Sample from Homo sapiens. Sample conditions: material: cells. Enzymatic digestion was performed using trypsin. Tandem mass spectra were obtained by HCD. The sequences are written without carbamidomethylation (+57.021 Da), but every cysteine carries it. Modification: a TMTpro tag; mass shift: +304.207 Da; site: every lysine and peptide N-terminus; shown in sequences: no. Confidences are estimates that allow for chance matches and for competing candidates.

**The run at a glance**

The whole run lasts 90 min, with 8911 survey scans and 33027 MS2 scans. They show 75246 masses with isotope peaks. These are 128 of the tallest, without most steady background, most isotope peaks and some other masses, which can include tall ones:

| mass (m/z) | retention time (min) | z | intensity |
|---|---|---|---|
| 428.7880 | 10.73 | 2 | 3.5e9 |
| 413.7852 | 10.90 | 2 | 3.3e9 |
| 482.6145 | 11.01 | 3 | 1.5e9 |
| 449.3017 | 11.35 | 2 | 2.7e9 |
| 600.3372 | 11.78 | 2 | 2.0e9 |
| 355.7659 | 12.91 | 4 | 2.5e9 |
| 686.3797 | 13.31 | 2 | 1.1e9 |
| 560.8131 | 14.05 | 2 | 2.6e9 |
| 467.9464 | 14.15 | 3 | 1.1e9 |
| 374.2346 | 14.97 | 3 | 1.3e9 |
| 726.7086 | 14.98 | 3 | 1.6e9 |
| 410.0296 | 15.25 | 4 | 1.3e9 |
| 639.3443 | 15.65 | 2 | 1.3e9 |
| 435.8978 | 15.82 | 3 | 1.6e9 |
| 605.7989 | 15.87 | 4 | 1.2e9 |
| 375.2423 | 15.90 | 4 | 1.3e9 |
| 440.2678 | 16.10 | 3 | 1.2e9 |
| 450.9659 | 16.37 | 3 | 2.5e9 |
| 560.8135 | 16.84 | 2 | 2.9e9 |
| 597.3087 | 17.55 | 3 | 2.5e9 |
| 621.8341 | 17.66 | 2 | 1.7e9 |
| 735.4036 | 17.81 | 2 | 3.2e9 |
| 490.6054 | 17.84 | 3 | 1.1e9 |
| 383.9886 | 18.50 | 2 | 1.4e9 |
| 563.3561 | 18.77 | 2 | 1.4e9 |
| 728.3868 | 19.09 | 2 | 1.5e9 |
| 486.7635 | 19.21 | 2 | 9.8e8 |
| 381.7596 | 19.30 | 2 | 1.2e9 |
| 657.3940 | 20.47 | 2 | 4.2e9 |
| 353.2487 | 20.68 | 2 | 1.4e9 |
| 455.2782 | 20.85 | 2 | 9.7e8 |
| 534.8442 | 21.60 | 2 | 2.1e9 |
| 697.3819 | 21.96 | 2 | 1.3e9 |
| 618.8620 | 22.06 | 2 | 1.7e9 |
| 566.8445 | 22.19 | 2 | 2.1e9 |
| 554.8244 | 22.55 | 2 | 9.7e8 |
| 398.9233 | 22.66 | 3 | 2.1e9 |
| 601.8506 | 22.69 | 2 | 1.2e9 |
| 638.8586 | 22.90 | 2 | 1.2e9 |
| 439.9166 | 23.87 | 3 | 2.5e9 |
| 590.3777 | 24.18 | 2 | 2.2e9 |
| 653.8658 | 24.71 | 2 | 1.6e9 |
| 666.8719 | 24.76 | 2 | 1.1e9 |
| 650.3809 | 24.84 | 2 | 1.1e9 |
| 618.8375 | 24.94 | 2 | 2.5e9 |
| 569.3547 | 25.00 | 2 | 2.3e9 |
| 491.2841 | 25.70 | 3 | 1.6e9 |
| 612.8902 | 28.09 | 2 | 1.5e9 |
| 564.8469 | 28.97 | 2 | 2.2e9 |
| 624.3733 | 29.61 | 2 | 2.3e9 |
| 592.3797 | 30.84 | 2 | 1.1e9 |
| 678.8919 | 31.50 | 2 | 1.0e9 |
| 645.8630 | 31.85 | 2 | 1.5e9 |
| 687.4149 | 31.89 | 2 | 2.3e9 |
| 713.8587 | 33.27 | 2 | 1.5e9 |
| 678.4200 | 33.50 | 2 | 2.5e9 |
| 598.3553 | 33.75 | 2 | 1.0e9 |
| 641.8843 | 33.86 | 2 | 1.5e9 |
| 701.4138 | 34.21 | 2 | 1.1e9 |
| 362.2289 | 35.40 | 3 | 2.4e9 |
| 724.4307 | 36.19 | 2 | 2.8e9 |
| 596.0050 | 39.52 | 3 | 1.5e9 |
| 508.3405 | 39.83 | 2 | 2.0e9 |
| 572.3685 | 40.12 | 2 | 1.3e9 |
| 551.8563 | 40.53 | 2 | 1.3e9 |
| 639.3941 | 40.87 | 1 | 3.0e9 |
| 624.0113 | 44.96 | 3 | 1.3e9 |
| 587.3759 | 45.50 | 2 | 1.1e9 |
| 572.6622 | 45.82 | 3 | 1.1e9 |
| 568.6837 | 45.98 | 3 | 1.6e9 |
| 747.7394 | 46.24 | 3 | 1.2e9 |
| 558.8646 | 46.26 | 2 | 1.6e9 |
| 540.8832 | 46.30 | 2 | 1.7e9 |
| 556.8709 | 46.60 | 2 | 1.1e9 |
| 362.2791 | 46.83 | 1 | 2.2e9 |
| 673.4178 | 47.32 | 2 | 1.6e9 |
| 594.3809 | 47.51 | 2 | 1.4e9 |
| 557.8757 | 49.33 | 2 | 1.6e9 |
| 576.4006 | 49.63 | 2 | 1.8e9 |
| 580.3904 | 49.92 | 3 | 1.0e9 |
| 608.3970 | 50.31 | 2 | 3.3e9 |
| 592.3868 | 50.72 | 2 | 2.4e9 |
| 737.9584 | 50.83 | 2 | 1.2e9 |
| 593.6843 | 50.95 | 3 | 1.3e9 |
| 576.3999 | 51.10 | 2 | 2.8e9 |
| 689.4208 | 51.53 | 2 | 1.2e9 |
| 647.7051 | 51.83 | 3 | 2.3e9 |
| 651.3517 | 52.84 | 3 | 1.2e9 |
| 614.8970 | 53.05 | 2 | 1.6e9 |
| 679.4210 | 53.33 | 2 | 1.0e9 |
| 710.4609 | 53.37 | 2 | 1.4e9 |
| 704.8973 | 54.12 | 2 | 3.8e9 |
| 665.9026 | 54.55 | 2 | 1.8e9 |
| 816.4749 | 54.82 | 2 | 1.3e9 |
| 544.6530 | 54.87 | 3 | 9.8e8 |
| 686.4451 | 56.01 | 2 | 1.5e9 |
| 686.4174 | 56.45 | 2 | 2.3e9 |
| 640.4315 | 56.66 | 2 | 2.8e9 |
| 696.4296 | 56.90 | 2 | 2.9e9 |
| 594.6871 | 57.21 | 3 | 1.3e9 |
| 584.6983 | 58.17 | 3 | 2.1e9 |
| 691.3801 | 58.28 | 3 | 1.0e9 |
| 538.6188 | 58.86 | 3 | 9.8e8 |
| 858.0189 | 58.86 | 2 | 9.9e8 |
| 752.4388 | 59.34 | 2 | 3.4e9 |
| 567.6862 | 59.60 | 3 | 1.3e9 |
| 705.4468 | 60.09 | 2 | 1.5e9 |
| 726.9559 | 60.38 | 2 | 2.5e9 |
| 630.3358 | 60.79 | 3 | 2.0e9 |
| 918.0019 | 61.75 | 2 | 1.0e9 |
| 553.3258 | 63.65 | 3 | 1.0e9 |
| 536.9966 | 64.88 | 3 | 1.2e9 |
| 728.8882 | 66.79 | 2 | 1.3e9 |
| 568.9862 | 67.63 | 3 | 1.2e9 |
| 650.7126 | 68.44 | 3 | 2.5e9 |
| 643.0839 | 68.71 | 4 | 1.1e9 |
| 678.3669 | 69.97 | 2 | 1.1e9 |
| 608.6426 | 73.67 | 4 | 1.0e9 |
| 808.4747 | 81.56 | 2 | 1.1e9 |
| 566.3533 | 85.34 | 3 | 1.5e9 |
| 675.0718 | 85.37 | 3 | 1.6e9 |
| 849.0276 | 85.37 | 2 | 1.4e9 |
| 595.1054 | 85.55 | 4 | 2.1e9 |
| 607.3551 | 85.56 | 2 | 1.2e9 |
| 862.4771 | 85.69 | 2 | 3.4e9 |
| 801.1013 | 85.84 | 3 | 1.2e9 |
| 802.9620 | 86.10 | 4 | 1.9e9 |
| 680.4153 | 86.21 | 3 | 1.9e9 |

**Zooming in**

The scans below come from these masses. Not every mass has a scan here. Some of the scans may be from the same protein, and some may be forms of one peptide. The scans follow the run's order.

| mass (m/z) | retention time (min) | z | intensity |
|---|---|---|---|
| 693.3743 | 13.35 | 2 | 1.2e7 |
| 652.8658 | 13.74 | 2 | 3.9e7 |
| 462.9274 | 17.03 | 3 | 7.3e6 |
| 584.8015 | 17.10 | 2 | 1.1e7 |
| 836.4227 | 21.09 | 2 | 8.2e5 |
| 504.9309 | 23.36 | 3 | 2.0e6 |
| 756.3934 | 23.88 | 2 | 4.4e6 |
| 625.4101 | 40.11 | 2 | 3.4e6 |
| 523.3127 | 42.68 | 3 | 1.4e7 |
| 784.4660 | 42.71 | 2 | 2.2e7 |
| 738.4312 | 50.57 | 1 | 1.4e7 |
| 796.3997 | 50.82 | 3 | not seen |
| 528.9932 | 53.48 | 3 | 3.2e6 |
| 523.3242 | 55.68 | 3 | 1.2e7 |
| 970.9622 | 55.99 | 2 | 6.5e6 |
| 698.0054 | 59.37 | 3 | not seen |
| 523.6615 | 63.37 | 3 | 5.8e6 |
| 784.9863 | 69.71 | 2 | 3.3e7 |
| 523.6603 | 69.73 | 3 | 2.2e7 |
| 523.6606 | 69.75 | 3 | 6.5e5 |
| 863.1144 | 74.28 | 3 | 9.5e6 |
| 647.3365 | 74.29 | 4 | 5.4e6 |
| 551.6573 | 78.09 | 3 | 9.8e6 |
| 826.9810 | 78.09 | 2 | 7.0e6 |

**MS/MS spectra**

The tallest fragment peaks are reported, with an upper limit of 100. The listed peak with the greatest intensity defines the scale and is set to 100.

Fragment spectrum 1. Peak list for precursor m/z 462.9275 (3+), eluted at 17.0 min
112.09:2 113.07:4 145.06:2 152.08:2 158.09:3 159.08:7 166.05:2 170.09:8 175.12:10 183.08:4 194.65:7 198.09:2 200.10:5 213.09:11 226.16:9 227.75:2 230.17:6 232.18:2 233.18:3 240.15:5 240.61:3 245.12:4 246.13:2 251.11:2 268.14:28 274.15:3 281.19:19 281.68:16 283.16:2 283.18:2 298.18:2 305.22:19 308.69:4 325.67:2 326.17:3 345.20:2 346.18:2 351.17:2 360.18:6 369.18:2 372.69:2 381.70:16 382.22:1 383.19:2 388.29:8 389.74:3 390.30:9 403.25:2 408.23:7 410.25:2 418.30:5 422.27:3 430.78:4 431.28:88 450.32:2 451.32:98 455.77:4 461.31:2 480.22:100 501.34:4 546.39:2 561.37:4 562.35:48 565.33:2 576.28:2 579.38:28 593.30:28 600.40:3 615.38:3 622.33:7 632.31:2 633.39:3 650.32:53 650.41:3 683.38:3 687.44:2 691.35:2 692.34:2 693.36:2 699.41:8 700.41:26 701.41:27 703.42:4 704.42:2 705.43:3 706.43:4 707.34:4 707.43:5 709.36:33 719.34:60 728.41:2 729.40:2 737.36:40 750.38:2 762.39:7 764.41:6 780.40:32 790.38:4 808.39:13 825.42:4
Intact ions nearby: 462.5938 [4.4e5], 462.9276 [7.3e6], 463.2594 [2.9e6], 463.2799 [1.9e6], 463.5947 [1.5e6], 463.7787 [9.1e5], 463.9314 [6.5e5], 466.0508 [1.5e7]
Identified fragments:
| m/z | ion |
|---|---|
| 226.16 | y1²⁺ |
| 281.68 | y2-NH3²⁺ |
| 305.22 | cleaved tag |
| 451.32 | y1 |
| 561.37 | y2-H2O |
| 562.35 | y2-NH3 |
| 576.28 | b2-NH3 |
| 579.38 | y2 |
| 593.30 | b2 |
| 622.33 | a3 |
| 632.31 | b3-H2O |
| 633.39 | y3-NH3 |
| 650.32 | b3 |
| 650.41 | y3 |
| 709.36 | a4 |
| 719.34 | b4-H2O |
| 737.36 | b4 |
| 780.40 | a5 |
| 790.38 | b5-H2O |
| 808.39 | b5 |
Interpretation: CQGSAQK
Confidence in the match: very likely, 95%
Other contenders: -
Protein: E3 ubiquitin-protein ligase TRIM38 (TRIM38, O00635)

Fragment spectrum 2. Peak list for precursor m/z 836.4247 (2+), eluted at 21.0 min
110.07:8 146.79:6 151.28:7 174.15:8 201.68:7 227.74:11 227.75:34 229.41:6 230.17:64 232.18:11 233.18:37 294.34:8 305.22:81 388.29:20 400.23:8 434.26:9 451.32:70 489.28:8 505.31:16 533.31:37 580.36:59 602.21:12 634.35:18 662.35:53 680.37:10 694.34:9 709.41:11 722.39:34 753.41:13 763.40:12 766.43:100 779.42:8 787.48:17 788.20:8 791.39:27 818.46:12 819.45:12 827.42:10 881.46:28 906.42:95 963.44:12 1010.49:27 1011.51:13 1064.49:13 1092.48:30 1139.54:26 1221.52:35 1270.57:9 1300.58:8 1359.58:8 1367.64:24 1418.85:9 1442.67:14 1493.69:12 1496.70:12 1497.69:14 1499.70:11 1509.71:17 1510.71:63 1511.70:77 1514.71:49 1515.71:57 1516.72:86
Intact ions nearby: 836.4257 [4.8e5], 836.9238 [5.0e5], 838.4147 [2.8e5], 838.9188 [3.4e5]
Identified fragments:
| m/z | ion |
|---|---|
| 305.22 | cleaved tag |
| 451.32 | y1 |
| 505.31 | a2 |
| 533.31 | b2 |
| 580.36 | y2 |
| 634.35 | a3 |
| 662.35 | b3 |
| 709.41 | y3 |
| 763.40 | a4 |
| 766.43 | y4 |
| 791.39 | b4 |
| 827.42 | parent-H2O²⁺ |
| 881.46 | y5 |
| 906.42 | b5 |
| 963.44 | b6 |
| 1010.49 | y6 |
| 1064.49 | a7 |
| 1092.48 | b7 |
| 1139.54 | y7 |
| 1221.52 | b8 |
| 1270.57 | y8 |
Interpretation: PMEEDGEEK
Confidence in the match: near certain, 99%
Other contenders: -
Protein: Interleukin enhancer-binding factor 3 (ILF3, Q12906)

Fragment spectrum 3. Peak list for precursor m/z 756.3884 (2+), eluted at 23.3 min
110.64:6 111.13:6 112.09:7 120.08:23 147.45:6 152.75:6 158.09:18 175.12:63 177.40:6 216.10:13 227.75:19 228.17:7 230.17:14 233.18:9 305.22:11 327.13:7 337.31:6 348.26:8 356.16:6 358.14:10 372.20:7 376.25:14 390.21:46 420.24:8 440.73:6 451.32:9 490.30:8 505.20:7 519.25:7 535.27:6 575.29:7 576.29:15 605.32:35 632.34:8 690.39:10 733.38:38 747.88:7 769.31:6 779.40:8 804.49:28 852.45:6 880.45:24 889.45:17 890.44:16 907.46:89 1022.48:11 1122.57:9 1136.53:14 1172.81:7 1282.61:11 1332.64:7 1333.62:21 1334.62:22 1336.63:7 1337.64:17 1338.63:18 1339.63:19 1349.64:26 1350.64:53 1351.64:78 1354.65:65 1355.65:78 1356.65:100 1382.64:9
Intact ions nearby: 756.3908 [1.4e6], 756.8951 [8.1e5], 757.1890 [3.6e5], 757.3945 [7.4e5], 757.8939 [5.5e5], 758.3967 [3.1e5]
Identified fragments:
| m/z | ion |
|---|---|
| 112.09 | imm. R-NH3 |
| 120.08 | imm. F |
| 158.09 | y1-NH3 |
| 175.12 | y1 |
| 305.22 | cleaved tag |
| 348.26 | a1 |
| 358.14 | internal NDQ |
| 372.20 | y3-H2O |
| 376.25 | b1 |
| 390.21 | y3 |
| 490.30 | b2 |
| 505.20 | internal NDQF |
| 519.25 | y4 |
| 605.32 | b3 |
| 632.34 | y5 |
| 733.38 | b4 |
| 747.88 | parent-NH3²⁺ |
| 779.40 | y6 |
| 852.45 | a5 |
| 880.45 | b5 |
| 889.45 | y7-H2O |
| 890.44 | y7-NH3 |
| 907.46 | y7 |
| 1022.48 | y8 |
| 1122.57 | b7 |
| 1136.53 | y9 |
Interpretation: ANDQFLESQR
Confidence in the match: very likely, 90%
Other contenders: -
Protein: Rab GTPase-binding effector protein 1 (RABEP1, Q15276)

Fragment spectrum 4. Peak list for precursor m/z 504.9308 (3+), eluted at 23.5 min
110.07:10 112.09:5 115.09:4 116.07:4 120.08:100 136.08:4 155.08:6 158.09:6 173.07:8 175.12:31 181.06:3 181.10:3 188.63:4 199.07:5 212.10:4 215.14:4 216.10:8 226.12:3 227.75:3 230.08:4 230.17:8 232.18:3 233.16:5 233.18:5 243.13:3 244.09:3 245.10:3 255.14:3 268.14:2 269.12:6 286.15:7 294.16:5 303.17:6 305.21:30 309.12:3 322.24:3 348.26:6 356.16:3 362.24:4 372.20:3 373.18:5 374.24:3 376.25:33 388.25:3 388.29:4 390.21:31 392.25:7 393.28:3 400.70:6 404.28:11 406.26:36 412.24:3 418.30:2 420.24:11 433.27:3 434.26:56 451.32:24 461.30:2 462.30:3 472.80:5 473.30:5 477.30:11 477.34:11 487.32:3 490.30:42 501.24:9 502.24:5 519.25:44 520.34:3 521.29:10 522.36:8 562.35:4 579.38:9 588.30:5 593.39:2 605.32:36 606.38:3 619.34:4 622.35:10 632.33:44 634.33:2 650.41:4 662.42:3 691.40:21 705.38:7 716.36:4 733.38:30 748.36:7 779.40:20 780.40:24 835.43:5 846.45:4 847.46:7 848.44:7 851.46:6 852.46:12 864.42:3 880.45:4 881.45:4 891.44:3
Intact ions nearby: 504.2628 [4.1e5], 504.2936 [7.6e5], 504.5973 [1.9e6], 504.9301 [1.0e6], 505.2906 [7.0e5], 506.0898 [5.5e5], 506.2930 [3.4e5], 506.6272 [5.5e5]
Identified fragments:
| m/z | ion |
|---|---|
| 112.09 | imm. R-NH3 |
| 120.08 | imm. F |
| 158.09 | y1-NH3 |
| 175.12 | y1 |
| 215.14 | internal LE-CO |
| 216.10 | internal SQ |
| 230.08 | internal ND |
| 243.13 | internal LE |
| 244.09 | internal DQ |
| 286.15 | y2-NH3 |
| 305.21 | cleaved tag |
| 348.26 | a1 |
| 372.20 | y3-H2O |
| 373.18 | y3-NH3 |
| 376.25 | b1 |
| 390.21 | y3 |
| 462.30 | a2 |
| 490.30 | b2 |
| 501.24 | y4-H2O |
| 519.25 | y4 |
| 588.30 | b3-NH3 |
| 605.32 | b3 |
| 632.33 | y5 |
| 705.38 | a4 |
| 733.38 | b4 |
| 779.40 | y6 |
| 780.40 | y6 iso1 |
| 880.45 | b5 |
| 881.45 | b5 iso1 |
Interpretation: ANDQFLESQR selected as M+1
Confidence in the match: near certain, 99%
Other contenders: -
Protein: Rab GTPase-binding effector protein 1 (RABEP1, Q15276)

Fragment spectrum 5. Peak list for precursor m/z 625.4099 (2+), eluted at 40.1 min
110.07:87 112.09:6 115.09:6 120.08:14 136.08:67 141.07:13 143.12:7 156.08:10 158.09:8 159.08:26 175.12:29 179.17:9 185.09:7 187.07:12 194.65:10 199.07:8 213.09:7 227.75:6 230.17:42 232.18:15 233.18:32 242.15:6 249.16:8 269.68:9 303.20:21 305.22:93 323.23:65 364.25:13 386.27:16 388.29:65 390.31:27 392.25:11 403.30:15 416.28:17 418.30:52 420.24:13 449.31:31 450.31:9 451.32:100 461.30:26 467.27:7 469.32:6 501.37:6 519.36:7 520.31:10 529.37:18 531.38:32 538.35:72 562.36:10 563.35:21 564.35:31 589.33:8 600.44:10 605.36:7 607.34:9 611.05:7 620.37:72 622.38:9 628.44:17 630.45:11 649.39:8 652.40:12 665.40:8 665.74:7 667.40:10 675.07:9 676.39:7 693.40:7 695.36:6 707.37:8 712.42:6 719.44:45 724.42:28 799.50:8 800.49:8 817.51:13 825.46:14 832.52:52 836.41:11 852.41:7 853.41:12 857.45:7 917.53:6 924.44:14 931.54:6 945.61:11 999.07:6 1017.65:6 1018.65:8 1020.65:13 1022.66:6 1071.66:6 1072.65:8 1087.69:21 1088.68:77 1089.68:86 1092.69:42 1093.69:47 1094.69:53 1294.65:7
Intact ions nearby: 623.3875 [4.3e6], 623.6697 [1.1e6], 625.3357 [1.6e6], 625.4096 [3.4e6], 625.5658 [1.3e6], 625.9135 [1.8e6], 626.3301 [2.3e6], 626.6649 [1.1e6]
Identified fragments: -
Interpretation: unknown

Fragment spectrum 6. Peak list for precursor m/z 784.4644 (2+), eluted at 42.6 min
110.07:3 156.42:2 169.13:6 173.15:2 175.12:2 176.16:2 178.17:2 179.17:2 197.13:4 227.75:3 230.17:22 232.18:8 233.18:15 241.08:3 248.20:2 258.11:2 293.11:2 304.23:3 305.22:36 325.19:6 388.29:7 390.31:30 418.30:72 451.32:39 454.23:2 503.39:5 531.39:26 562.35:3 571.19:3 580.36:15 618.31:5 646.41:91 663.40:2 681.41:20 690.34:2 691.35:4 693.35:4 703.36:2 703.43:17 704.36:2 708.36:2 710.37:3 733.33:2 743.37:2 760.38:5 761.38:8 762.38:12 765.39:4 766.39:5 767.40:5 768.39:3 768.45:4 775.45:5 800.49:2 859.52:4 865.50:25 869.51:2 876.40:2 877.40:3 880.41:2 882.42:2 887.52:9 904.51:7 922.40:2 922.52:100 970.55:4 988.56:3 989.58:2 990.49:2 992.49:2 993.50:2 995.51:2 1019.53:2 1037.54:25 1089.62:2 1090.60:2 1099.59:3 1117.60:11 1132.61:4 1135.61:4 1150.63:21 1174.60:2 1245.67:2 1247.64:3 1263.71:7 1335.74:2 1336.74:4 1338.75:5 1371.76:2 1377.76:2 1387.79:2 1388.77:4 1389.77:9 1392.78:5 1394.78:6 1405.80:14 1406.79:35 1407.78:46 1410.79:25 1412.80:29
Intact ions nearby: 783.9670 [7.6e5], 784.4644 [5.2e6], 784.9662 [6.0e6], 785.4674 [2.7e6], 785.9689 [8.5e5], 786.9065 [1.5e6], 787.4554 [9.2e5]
Identified fragments:
| m/z | ion |
|---|---|
| 305.22 | cleaved tag |
| 390.31 | a1 |
| 418.30 | b1 |
| 451.32 | y1 |
| 503.39 | a2 |
| 531.39 | b2 |
| 562.35 | y2-H2O |
| 580.36 | y2 |
| 646.41 | b3 |
| 663.40 | y3-H2O |
| 681.41 | y3 |
| 703.43 | b4 |
| 768.45 | y4 |
| 775.45 | parent-H2O²⁺ |
| 800.49 | b5 |
| 859.52 | a6 |
| 865.50 | y5 |
| 869.51 | b6-H2O |
| 887.52 | b6 |
| 904.51 | y6-H2O |
| 922.52 | y6 |
| 970.55 | b7-H2O |
| 988.56 | b7 |
| 1019.53 | y7-H2O |
| 1037.54 | y7 |
| 1089.62 | a8 |
| 1099.59 | b8-H2O |
| 1117.60 | b8 |
| 1132.61 | y8-H2O |
| 1150.63 | y8 |
Interpretation: LLDGPSTEK
Confidence in the match: near certain, 99%
Other contenders: -
Protein: Transcription elongation factor A protein 1 (TCEA1, P23193)

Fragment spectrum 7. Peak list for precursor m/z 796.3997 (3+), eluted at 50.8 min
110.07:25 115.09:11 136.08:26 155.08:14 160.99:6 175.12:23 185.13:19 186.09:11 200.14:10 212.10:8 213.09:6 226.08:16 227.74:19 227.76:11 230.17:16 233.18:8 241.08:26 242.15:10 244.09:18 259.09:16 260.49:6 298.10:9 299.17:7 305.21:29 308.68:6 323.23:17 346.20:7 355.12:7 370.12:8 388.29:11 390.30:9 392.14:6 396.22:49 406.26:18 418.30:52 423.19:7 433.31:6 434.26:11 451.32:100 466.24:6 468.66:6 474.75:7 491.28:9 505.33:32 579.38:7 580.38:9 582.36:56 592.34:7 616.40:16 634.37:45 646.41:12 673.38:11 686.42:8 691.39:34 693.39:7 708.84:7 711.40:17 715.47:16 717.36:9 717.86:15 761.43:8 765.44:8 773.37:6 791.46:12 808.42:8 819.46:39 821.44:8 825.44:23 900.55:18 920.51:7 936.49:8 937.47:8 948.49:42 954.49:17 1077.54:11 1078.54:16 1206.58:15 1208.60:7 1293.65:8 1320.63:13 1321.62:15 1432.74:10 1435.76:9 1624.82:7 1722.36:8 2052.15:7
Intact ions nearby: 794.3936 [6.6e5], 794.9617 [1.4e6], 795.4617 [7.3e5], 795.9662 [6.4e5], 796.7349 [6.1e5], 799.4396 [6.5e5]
Identified fragments:
| m/z | ion |
|---|---|
| 186.09 | internal GQ |
| 226.08 | internal EN-H2O |
| 241.08 | internal EE-H2O |
| 244.09 | internal EN |
| 259.09 | internal EE |
| 305.21 | cleaved tag |
| 390.30 | a1 |
| 418.30 | b1 |
| 433.31 | y1-H2O |
| 451.32 | y1 |
| 505.33 | b2 |
| 582.36 | y2 |
| 634.37 | b3 |
| 673.38 | b4-H2O |
| 691.39 | b4 |
| 693.39 | y3-H2O |
| 711.40 | y3 |
| 791.46 | a5 |
| 808.42 | y4-NH3 |
| 819.46 | b5 |
| 825.44 | y4 |
| 936.49 | y5-H2O |
| 937.47 | y5-NH3 |
| 948.49 | b6 |
| 954.49 | y5 |
| 1077.54 | b7 |
| 1206.58 | b8 |
| 1320.63 | b9 |
| 1321.62 | b9 iso1 |
Interpretation: LSEGQEEENLENEMK
Confidence in the match: near certain, 99%
Other contenders: -
Protein: Rab GTPase-binding effector protein 1 (RABEP1, Q15276)

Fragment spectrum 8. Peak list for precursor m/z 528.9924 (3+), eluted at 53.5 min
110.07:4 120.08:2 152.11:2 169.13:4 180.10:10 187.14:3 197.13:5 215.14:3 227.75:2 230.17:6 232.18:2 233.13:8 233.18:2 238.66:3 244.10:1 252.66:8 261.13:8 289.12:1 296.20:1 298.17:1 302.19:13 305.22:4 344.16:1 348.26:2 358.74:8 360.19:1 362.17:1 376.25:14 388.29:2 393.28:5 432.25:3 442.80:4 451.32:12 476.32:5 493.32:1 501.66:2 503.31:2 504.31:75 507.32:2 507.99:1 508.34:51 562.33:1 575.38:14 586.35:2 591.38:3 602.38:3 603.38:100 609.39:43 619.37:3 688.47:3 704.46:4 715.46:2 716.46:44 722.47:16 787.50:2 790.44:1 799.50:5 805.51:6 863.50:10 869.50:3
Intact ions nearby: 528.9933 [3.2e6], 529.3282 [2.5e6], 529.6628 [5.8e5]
Identified fragments:
| m/z | ion |
|---|---|
| 187.14 | internal LT-CO |
| 197.13 | internal LT-H2O |
| 215.14 | internal LT |
| 233.13 | internal LM[+15.9949]-CO |
| 261.13 | internal LM[+15.9949] |
| 296.20 | y3-H2O²⁺ |
| 305.22 | cleaved tag |
| 344.16 | internal M[+15.9949]LT-H2O |
| 348.26 | a1 |
| 360.19 | internal VLM[+15.9949] |
| 362.17 | internal M[+15.9949]LT |
| 376.25 | b1 |
| 451.32 | y1 |
| 476.32 | a2 |
| 504.31 | b2 |
| 508.34 | y2 |
| 575.38 | a3 |
| 586.35 | b3-NH3 |
| 591.38 | y3-H2O |
| 603.38 | b3 |
| 609.39 | y3 |
| 688.47 | a4 |
| 704.46 | y4-H2O |
| 716.46 | b4 |
| 722.47 | y4 |
| 799.50 | b5-CH4SO |
| 805.51 | y5-CH4SO |
| 863.50 | b5 |
| 869.50 | y5 |
Interpretation: AQVLM[+15.9949]LTGK
Confidence in the match: near certain, 99%
Other contenders: -
Protein: Tetratricopeptide repeat protein 5 (TTC5, Q8N0Z6)

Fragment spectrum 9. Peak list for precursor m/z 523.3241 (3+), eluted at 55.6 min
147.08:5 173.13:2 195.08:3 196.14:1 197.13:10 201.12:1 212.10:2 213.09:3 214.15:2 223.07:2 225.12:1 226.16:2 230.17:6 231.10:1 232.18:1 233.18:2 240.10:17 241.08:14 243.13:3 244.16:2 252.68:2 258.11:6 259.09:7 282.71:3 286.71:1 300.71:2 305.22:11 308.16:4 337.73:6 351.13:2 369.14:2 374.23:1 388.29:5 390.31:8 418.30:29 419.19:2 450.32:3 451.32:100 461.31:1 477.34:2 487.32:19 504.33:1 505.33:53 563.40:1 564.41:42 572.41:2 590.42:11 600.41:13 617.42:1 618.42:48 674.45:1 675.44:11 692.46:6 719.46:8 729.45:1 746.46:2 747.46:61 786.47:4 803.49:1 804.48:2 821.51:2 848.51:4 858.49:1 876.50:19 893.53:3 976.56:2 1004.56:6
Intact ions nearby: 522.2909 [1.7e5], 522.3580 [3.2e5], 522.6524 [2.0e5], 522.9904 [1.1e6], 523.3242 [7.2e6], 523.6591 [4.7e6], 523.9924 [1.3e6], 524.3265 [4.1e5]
Identified fragments:
| m/z | ion |
|---|---|
| 173.13 | internal SL-CO |
| 201.12 | internal SL |
| 225.12 | internal LE-H2O |
| 226.16 | y1²⁺ |
| 231.10 | internal EE-CO |
| 240.10 | internal EQ-H2O |
| 241.08 | internal EE-H2O |
| 243.13 | internal LE |
| 258.11 | internal EQ |
| 259.09 | internal EE |
| 282.71 | y2²⁺ |
| 305.22 | cleaved tag |
| 390.31 | a1 |
| 418.30 | b1 |
| 451.32 | y1 |
| 477.34 | a2 |
| 487.32 | b2-H2O |
| 505.33 | b2 |
| 564.41 | y2 |
| 590.42 | a3 |
| 600.41 | b3-H2O |
| 618.42 | b3 |
| 674.45 | y3-H2O |
| 675.44 | y3-NH3 |
| 692.46 | y3 |
| 719.46 | a4 |
| 729.45 | b4-H2O |
| 747.46 | b4 |
| 803.49 | y4-H2O |
| 804.48 | y4-NH3 |
| 821.51 | y4 |
| 848.51 | a5 |
| 858.49 | b5-H2O |
| 876.50 | b5 |
| 976.56 | a6 |
| 1004.56 | b6 |
Interpretation: ISLEEQLK
Confidence in the match: near certain, 99%
Other contenders: -
Protein: Rab GTPase-binding effector protein 1 (RABEP1, Q15276)

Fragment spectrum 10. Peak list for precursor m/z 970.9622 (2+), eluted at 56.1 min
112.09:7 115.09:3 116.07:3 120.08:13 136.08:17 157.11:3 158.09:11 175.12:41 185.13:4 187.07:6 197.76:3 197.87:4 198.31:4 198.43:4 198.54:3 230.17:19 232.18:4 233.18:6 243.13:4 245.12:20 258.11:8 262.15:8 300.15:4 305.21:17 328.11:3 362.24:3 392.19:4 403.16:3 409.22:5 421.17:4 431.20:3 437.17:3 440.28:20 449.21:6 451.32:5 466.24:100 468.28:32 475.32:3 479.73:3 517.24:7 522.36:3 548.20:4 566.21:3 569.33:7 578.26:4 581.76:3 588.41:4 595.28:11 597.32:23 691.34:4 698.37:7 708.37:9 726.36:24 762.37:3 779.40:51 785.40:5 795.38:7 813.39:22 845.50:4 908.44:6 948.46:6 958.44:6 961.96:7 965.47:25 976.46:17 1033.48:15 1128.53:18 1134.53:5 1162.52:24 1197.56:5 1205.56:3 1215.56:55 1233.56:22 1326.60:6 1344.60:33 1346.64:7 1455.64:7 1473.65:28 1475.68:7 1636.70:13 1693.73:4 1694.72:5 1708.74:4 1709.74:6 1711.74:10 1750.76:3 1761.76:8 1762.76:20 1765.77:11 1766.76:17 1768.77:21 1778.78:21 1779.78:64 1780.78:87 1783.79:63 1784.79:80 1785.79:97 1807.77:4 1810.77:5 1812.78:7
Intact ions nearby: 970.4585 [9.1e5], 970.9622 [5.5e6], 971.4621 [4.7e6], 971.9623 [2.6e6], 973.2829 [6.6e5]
Identified fragments:
| m/z | ion |
|---|---|
| 112.09 | imm. R-NH3 |
| 120.08 | imm. F |
| 136.08 | imm. Y |
| 157.11 | y1-H2O |
| 158.09 | y1-NH3 |
| 175.12 | y1 |
| 185.13 | internal AL |
| 187.07 | internal GE |
| 243.13 | internal LE |
| 245.12 | y2-NH3 |
| 258.11 | internal GEA |
| 262.15 | y2 |
| 300.15 | internal LEG |
| 305.21 | cleaved tag |
| 392.19 | y3-NH3 |
| 409.22 | y3 |
| 421.17 | internal YGEA |
| 437.17 | internal ESYG |
| 440.28 | a1 |
| 449.21 | y4-NH3 |
| 466.24 | y4 |
| 468.28 | b1 |
| 569.33 | a2 |
| 578.26 | y5-NH3 |
| 595.28 | y5 |
| 597.32 | b2 |
| 691.34 | y6-NH3 |
| 698.37 | a3 |
| 708.37 | y6 |
| 726.36 | b3 |
| 762.37 | y7-NH3 |
| 779.40 | y7 |
| 785.40 | a4 |
| 795.38 | b4-H2O |
| 813.39 | b4 |
| 908.44 | y8 |
| 948.46 | a5 |
| 958.44 | b5-H2O |
| 961.96 | parent-H2O²⁺ |
| 965.47 | y9 |
| 976.46 | b5 |
| 1033.48 | b6 |
| 1128.53 | y10 |
| 1134.53 | a7 |
| 1162.52 | b7 |
| 1197.56 | y11-H2O |
| 1205.56 | a8 |
| 1215.56 | y11 |
| 1233.56 | b8 |
| 1326.60 | y12-H2O |
| 1344.60 | y12 |
| 1346.64 | b9 |
| 1455.64 | y13-H2O |
| 1473.65 | y13 |
| 1475.68 | b10 |
Interpretation: YEESYGEALEGFSR
Confidence in the match: near certain, 99%
Other contenders: -
Protein: Tetratricopeptide repeat protein 5 (TTC5, Q8N0Z6)

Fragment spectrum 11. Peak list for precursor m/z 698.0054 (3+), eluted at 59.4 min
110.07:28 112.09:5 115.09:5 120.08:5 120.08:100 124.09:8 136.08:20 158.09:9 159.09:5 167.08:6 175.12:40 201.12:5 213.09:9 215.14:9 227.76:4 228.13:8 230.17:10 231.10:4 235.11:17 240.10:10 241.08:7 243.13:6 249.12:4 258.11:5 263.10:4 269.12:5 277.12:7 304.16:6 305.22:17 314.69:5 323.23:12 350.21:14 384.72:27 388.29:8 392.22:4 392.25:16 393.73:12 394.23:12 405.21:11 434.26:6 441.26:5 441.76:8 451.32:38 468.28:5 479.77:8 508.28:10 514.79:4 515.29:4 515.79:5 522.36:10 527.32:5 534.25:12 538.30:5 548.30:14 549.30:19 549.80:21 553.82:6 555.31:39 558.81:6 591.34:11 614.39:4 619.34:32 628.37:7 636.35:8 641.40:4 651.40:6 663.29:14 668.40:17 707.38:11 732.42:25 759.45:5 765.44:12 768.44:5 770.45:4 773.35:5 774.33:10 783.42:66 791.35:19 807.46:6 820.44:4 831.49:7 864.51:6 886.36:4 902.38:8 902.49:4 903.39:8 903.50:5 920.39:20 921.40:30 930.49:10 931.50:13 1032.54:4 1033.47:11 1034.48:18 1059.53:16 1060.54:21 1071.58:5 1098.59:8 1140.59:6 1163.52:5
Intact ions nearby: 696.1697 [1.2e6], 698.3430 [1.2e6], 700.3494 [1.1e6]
Identified fragments:
| m/z | ion |
|---|---|
| 112.09 | imm. R-NH3 |
| 120.08 | imm. F |
| 136.08 | imm. Y |
| 158.09 | y1-NH3 |
| 175.12 | y1 |
| 304.16 | y2 |
| 305.22 | cleaved tag |
| 392.25 | b1 |
| 405.21 | y3 |
| 527.32 | a2 |
| 534.25 | y4 |
| 555.31 | b2 |
| 663.29 | y5 |
| 668.40 | b3 |
| 773.35 | y6-H2O |
| 774.33 | y6-NH3 |
| 783.42 | b4 |
| 791.35 | y6 |
| 902.38 | y7-H2O |
| 902.49 | a5 |
| 903.39 | y7-H2O iso1 |
| 903.50 | a5 iso1 |
| 920.39 | y7 |
| 930.49 | b5 |
| 1033.47 | y8 |
| 1059.53 | b6 |
| 1060.54 | b6 iso1 |
Interpretation: SYIDFEIEQEETER
Confidence in the match: near certain, 99%
Other contenders: -
Protein: Crooked neck-like protein 1 (CRNKL1, Q9BZJ0)

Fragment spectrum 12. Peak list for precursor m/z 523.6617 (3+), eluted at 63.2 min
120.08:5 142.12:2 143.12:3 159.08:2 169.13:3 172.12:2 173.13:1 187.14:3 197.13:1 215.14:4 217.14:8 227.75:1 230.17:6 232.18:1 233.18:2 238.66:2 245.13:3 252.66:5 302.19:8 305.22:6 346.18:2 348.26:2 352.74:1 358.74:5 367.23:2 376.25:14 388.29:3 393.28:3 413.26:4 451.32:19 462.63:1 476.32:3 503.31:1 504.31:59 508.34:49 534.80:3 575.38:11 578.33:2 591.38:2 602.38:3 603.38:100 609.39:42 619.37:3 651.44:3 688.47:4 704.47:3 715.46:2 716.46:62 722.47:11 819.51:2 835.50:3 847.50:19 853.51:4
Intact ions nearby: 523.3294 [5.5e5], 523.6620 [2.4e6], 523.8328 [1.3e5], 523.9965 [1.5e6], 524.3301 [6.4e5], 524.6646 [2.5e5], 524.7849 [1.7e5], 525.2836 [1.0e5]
Compared with scan 8, the neutral mass is about 15.99 Da lighter. Recurring here: that scan's b1, b2, b3, b4, y1, y2, y3 and y4. Shifted by that mass: scan 8's b5 to 847.50, y5 to 853.51.
Identified fragments:
| m/z | ion |
|---|---|
| 159.08 | internal TG |
| 187.14 | internal LT-CO |
| 197.13 | internal LT-H2O |
| 215.14 | internal LT |
| 217.14 | internal LM-CO |
| 245.13 | internal LM |
| 305.22 | cleaved tag |
| 346.18 | internal MLT |
| 348.26 | a1 |
| 352.74 | y4-H2O²⁺ |
| 376.25 | b1 |
| 451.32 | y1 |
| 476.32 | a2 |
| 504.31 | b2 |
| 508.34 | y2 |
| 575.38 | a3 |
| 591.38 | y3-H2O |
| 603.38 | b3 |
| 609.39 | y3 |
| 688.47 | a4 |
| 704.47 | y4-H2O |
| 716.46 | b4 |
| 722.47 | y4 |
| 819.51 | a5 |
| 835.50 | y5-H2O |
| 847.50 | b5 |
| 853.51 | y5 |
Interpretation: AQVLMLTGK
Confidence in the match: near certain, 99%
Other contenders: -
Protein: Tetratricopeptide repeat protein 5 (TTC5, Q8N0Z6)

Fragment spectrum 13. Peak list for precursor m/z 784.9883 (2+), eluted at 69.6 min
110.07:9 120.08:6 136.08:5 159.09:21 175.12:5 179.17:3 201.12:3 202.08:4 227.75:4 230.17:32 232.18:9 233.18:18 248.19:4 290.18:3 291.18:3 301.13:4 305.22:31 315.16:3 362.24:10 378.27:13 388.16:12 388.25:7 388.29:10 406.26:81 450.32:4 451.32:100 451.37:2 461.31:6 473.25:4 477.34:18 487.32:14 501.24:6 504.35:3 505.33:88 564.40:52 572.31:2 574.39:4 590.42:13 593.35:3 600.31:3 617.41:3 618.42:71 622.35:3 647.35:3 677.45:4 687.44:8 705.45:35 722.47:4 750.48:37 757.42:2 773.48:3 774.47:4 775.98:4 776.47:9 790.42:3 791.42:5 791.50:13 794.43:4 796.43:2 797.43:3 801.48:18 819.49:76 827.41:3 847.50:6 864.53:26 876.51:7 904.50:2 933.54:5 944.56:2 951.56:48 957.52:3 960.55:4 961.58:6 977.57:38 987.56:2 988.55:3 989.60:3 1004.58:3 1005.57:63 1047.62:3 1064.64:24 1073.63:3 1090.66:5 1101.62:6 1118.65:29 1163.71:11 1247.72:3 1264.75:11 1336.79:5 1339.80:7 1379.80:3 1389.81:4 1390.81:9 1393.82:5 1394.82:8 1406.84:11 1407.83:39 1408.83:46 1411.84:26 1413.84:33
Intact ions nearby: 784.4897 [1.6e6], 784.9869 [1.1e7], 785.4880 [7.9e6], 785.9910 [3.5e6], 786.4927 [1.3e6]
Identified fragments:
| m/z | ion |
|---|---|
| 159.09 | imm. W |
| 201.12 | internal IS |
| 202.08 | internal SN |
| 301.13 | internal NW |
| 305.22 | cleaved tag |
| 315.16 | internal ISN |
| 378.27 | a1 |
| 388.16 | internal SNW |
| 406.26 | b1 |
| 451.32 | y1 |
| 477.34 | a2 |
| 487.32 | b2-H2O |
| 501.24 | internal ISNW |
| 505.33 | b2 |
| 564.40 | y2 |
| 590.42 | a3 |
| 618.42 | b3 |
| 677.45 | a4 |
| 687.44 | b4-H2O |
| 705.45 | b4 |
| 750.48 | y3 |
| 775.98 | parent-H2O²⁺ |
| 776.47 | parent-NH3²⁺ |
| 791.50 | a5 |
| 801.48 | b5-H2O |
| 819.49 | b5 |
| 847.50 | y4-NH3 |
| 864.53 | y4 |
| 951.56 | y5 |
| 977.57 | a6 |
| 987.56 | b6-H2O |
| 988.55 | b6-NH3 |
| 1005.57 | b6 |
| 1047.62 | y6-NH3 |
| 1064.64 | y6 |
| 1090.66 | a7 |
| 1101.62 | b7-NH3 |
| 1118.65 | b7 |
| 1163.71 | y7 |
Interpretation: TVISNWIK
Confidence in the match: near certain, 99%
Other contenders: -
Protein: Crooked neck-like protein 1 (CRNKL1, Q9BZJ0)

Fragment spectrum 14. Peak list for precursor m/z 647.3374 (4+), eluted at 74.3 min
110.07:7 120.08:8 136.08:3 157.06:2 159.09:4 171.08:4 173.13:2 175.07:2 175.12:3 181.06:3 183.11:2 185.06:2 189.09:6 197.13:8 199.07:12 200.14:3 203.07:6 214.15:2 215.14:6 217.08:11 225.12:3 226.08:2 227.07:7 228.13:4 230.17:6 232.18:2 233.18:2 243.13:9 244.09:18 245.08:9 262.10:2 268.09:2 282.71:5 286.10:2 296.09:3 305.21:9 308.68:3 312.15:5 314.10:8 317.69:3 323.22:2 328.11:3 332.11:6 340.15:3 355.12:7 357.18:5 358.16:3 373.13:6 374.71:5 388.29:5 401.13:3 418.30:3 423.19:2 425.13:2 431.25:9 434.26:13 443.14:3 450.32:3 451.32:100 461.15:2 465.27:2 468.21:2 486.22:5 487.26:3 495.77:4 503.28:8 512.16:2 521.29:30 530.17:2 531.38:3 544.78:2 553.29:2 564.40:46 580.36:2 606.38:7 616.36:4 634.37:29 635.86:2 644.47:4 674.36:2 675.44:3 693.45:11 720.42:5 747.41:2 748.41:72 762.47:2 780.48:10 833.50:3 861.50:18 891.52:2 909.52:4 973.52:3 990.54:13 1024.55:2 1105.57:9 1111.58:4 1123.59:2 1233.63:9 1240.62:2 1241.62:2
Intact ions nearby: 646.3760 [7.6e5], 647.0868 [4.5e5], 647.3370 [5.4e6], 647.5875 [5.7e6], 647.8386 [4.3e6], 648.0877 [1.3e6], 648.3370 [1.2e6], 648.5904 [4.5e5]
Identified fragments:
| m/z | ion |
|---|---|
| 175.07 | internal SD-CO |
| 185.06 | internal SD-H2O |
| 189.09 | internal ES-CO |
| 199.07 | internal ES-H2O |
| 200.14 | internal LN-CO |
| 203.07 | internal SD |
| 215.14 | internal LE-CO |
| 217.08 | internal ES |
| 225.12 | internal LE-H2O |
| 227.07 | internal ED-H2O |
| 228.13 | internal LN |
| 243.13 | internal LE |
| 244.09 | internal DQ |
| 245.08 | internal ED |
| 282.71 | y2²⁺ |
| 305.21 | cleaved tag |
| 314.10 | internal ESD-H2O |
| 332.11 | internal ESD |
| 340.15 | internal LED-H2O |
| 355.12 | internal EDQ-H2O |
| 357.18 | internal NLE |
| 358.16 | internal LED |
| 373.13 | internal EDQ |
| 434.26 | b1 |
| 451.32 | y1 |
| 461.15 | internal ESDE |
| 486.22 | internal LEDQ |
| 503.28 | b2-H2O |
| 521.29 | b2 |
| 564.40 | y2 |
| 606.38 | a3 |
| 616.36 | b3-H2O |
| 634.37 | b3 |
| 675.44 | y3-H2O |
| 693.45 | y3 |
| 720.42 | a4 |
| 748.41 | b4 |
| 762.47 | y4-H2O |
| 780.48 | y4 |
| 861.50 | b5 |
| 891.52 | y5-H2O |
| 909.52 | y5 |
| 973.52 | b6-NH3 |
| 990.54 | b6 |
| 1024.55 | y6 |
| 1105.57 | b7 |
| 1111.58 | y7 |
| 1233.63 | b8 |
| 1240.62 | y8 |
| 1241.62 | y8 iso1 |
Interpretation: ESLNLEDQIESDESELK
Confidence in the match: near certain, 99%
Other contenders: -
Protein: Kinetochore protein Nuf2 (NUF2, Q9BZD4)

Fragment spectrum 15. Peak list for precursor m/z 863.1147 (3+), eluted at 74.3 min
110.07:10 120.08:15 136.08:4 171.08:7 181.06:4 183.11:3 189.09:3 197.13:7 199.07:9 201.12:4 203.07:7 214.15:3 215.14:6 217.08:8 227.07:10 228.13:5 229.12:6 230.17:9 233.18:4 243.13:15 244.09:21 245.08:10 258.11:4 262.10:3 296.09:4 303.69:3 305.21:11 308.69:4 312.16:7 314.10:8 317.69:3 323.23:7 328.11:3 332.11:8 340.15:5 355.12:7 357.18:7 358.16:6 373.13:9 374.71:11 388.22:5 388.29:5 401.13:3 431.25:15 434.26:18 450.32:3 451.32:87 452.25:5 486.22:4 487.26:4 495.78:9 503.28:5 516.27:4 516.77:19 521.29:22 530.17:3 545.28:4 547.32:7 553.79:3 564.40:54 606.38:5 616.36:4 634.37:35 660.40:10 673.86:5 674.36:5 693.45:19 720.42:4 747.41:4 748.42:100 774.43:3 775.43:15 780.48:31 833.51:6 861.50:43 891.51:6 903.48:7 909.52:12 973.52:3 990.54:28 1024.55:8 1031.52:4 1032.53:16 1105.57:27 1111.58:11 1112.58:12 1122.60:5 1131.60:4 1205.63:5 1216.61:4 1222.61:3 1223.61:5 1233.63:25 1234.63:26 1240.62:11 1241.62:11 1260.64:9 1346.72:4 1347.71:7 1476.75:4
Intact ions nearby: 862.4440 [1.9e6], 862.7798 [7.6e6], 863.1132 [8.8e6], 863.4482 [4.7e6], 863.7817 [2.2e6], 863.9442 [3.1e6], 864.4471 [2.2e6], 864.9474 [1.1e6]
Identified fragments:
| m/z | ion |
|---|---|
| 183.11 | internal SL-H2O |
| 189.09 | internal ES-CO |
| 199.07 | internal ES-H2O |
| 201.12 | internal SL |
| 203.07 | internal SD |
| 215.14 | internal LE-CO |
| 217.08 | internal ES |
| 227.07 | internal ED-H2O |
| 228.13 | internal LN |
| 243.13 | internal LE |
| 244.09 | internal DQ |
| 245.08 | internal ED |
| 305.21 | cleaved tag |
| 314.10 | internal ESD-H2O |
| 332.11 | internal ESD |
| 340.15 | internal LED-H2O |
| 355.12 | internal EDQ-H2O |
| 357.18 | internal NLE |
| 358.16 | internal LED |
| 373.13 | internal EDQ |
| 434.26 | b1 |
| 451.32 | y1 |
| 486.22 | internal LEDQ |
| 503.28 | b2-H2O |
| 521.29 | b2 |
| 564.40 | y2 |
| 606.38 | a3 |
| 616.36 | b3-H2O |
| 634.37 | b3 |
| 693.45 | y3 |
| 720.42 | a4 |
| 748.42 | b4 |
| 780.48 | y4 |
| 833.51 | a5 |
| 861.50 | b5 |
| 891.51 | y5-H2O |
| 909.52 | y5 |
| 973.52 | b6-NH3 |
| 990.54 | b6 |
| 1024.55 | y6 |
| 1105.57 | b7 |
| 1111.58 | y7 |
| 1112.58 | y7 iso1 |
| 1205.63 | a8 |
| 1216.61 | b8-NH3 |
| 1222.61 | y8-H2O |
| 1223.61 | y8-H2O iso1 |
| 1233.63 | b8 |
| 1234.63 | b8 iso1 |
| 1240.62 | y8 |
| 1241.62 | y8 iso1 |
| 1346.72 | b9 |
| 1347.71 | b9 iso1 |
Interpretation: ESLNLEDQIESDESELK selected as M+1
Confidence in the match: near certain, 99%
Other contenders: -
Protein: Kinetochore protein Nuf2 (NUF2, Q9BZD4)

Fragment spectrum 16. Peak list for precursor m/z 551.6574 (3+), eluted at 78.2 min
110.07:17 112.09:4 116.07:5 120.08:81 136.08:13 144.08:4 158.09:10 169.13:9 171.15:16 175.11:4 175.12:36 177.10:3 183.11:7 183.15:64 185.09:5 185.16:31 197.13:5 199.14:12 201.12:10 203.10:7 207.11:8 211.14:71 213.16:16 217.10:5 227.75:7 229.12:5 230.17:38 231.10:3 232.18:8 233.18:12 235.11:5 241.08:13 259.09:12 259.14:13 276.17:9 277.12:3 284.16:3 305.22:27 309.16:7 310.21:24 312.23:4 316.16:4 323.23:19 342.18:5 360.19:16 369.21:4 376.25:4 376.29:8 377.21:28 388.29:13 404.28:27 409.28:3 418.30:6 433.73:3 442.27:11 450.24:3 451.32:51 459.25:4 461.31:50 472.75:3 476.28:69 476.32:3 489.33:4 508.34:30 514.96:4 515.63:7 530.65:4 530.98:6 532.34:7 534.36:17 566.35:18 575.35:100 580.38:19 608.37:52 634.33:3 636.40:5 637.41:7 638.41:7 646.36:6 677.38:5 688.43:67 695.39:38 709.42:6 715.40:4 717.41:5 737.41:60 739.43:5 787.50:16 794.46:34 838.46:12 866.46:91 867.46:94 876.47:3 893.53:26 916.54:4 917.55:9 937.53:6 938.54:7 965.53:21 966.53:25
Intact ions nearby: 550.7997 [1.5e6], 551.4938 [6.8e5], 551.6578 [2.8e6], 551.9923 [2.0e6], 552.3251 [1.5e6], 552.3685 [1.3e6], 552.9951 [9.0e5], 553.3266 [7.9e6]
Identified fragments:
| m/z | ion |
|---|---|
| 112.09 | imm. R-NH3 |
| 120.08 | imm. F |
| 158.09 | y1-NH3 |
| 171.15 | internal VV-CO |
| 175.11 | internal TT-CO |
| 175.12 | y1 |
| 183.11 | internal VT-H2O |
| 185.09 | internal TT-H2O |
| 185.16 | internal VI-CO |
| 199.14 | internal VV |
| 201.12 | internal VT |
| 203.10 | internal TT |
| 213.16 | internal VI |
| 229.12 | internal EV |
| 231.10 | internal EE-CO |
| 241.08 | internal EE-H2O |
| 259.09 | internal EE |
| 259.14 | y2-NH3 |
| 276.17 | y2 |
| 277.12 | internal FE |
| 305.22 | cleaved tag |
| 312.23 | internal VIV |
| 360.19 | y3-NH3 |
| 376.29 | a1 |
| 377.21 | y3 |
| 404.28 | b1 |
| 459.25 | y4-NH3 |
| 461.31 | b2 |
| 476.28 | y4 |
| 575.35 | y5 |
| 580.38 | a3 |
| 608.37 | b3 |
| 688.43 | y6 |
| 709.42 | a4 |
| 737.41 | b4 |
| 787.50 | y7 |
| 838.46 | a5 |
| 866.46 | b5 |
| 867.46 | b5 iso1 |
| 916.54 | y8 |
| 937.53 | a6 |
| 938.54 | a6 iso1 |
| 965.53 | b6 |
| 966.53 | b6 iso1 |
Interpretation: VGFEEVIVVTTR
Confidence in the match: near certain, 99%
Other contenders: -
Protein: Translation initiation factor eIF2B subunit gamma (EIF2B3, Q9NR50)

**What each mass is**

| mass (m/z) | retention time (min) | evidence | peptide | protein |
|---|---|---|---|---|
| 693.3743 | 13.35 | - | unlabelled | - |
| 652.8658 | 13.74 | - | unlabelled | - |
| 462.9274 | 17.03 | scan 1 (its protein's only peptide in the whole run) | CQGSAQK | TRIM38 (rests on one peptide) |
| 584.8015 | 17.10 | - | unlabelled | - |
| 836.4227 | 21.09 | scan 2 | PMEEDGEEK | ILF3 |
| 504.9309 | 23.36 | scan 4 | ANDQFLESQR selected as M+1 | RABEP1 |
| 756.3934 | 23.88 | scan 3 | ANDQFLESQR | RABEP1 |
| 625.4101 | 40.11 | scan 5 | unlabelled | - |
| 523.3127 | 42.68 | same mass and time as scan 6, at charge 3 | LLDGPSTEK | TCEA1 |
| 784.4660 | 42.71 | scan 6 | LLDGPSTEK | TCEA1 |
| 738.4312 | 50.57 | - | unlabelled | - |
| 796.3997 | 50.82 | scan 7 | LSEGQEEENLENEMK | RABEP1 |
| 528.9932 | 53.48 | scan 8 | AQVLM[+15.9949]LTGK | TTC5 |
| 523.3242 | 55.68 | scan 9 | ISLEEQLK | RABEP1 |
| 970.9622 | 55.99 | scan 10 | YEESYGEALEGFSR | TTC5 |
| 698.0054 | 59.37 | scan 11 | SYIDFEIEQEETER | CRNKL1 |
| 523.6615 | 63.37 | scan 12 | AQVLMLTGK | TTC5 |
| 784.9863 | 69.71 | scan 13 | TVISNWIK | CRNKL1 |
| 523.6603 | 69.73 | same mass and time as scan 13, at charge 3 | TVISNWIK | CRNKL1 |
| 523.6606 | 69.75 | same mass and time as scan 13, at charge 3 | TVISNWIK | CRNKL1 |
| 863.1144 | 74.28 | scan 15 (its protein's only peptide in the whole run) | ESLNLEDQIESDESELK selected as M+1 | NUF2 (rests on one peptide) |
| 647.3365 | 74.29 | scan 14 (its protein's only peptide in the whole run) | ESLNLEDQIESDESELK | NUF2 (rests on one peptide) |
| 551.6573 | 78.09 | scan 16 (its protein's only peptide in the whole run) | VGFEEVIVVTTR | EIF2B3 (rests on one peptide) |
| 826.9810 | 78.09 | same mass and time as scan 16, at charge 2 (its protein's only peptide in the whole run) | VGFEEVIVVTTR | EIF2B3 (rests on one peptide) |

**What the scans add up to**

- Scans 3, 4, 7 and 9: 3 peptides of Rab GTPase-binding effector protein 1 (RABEP1, Q15276). These scans cover residues 161-175, 283-292 and 777-784 of its 862 residues.
- Scans 8, 10 and 12: 2 peptides of Tetratricopeptide repeat protein 5 (TTC5, Q8N0Z6). These scans cover residues 68-76 and 236-249 of its 440 residues.
- Scans 11 and 13: 2 peptides of Crooked neck-like protein 1 (CRNKL1, Q9BZJ0). These scans cover residues 240-247 and 681-694 of its 848 residues.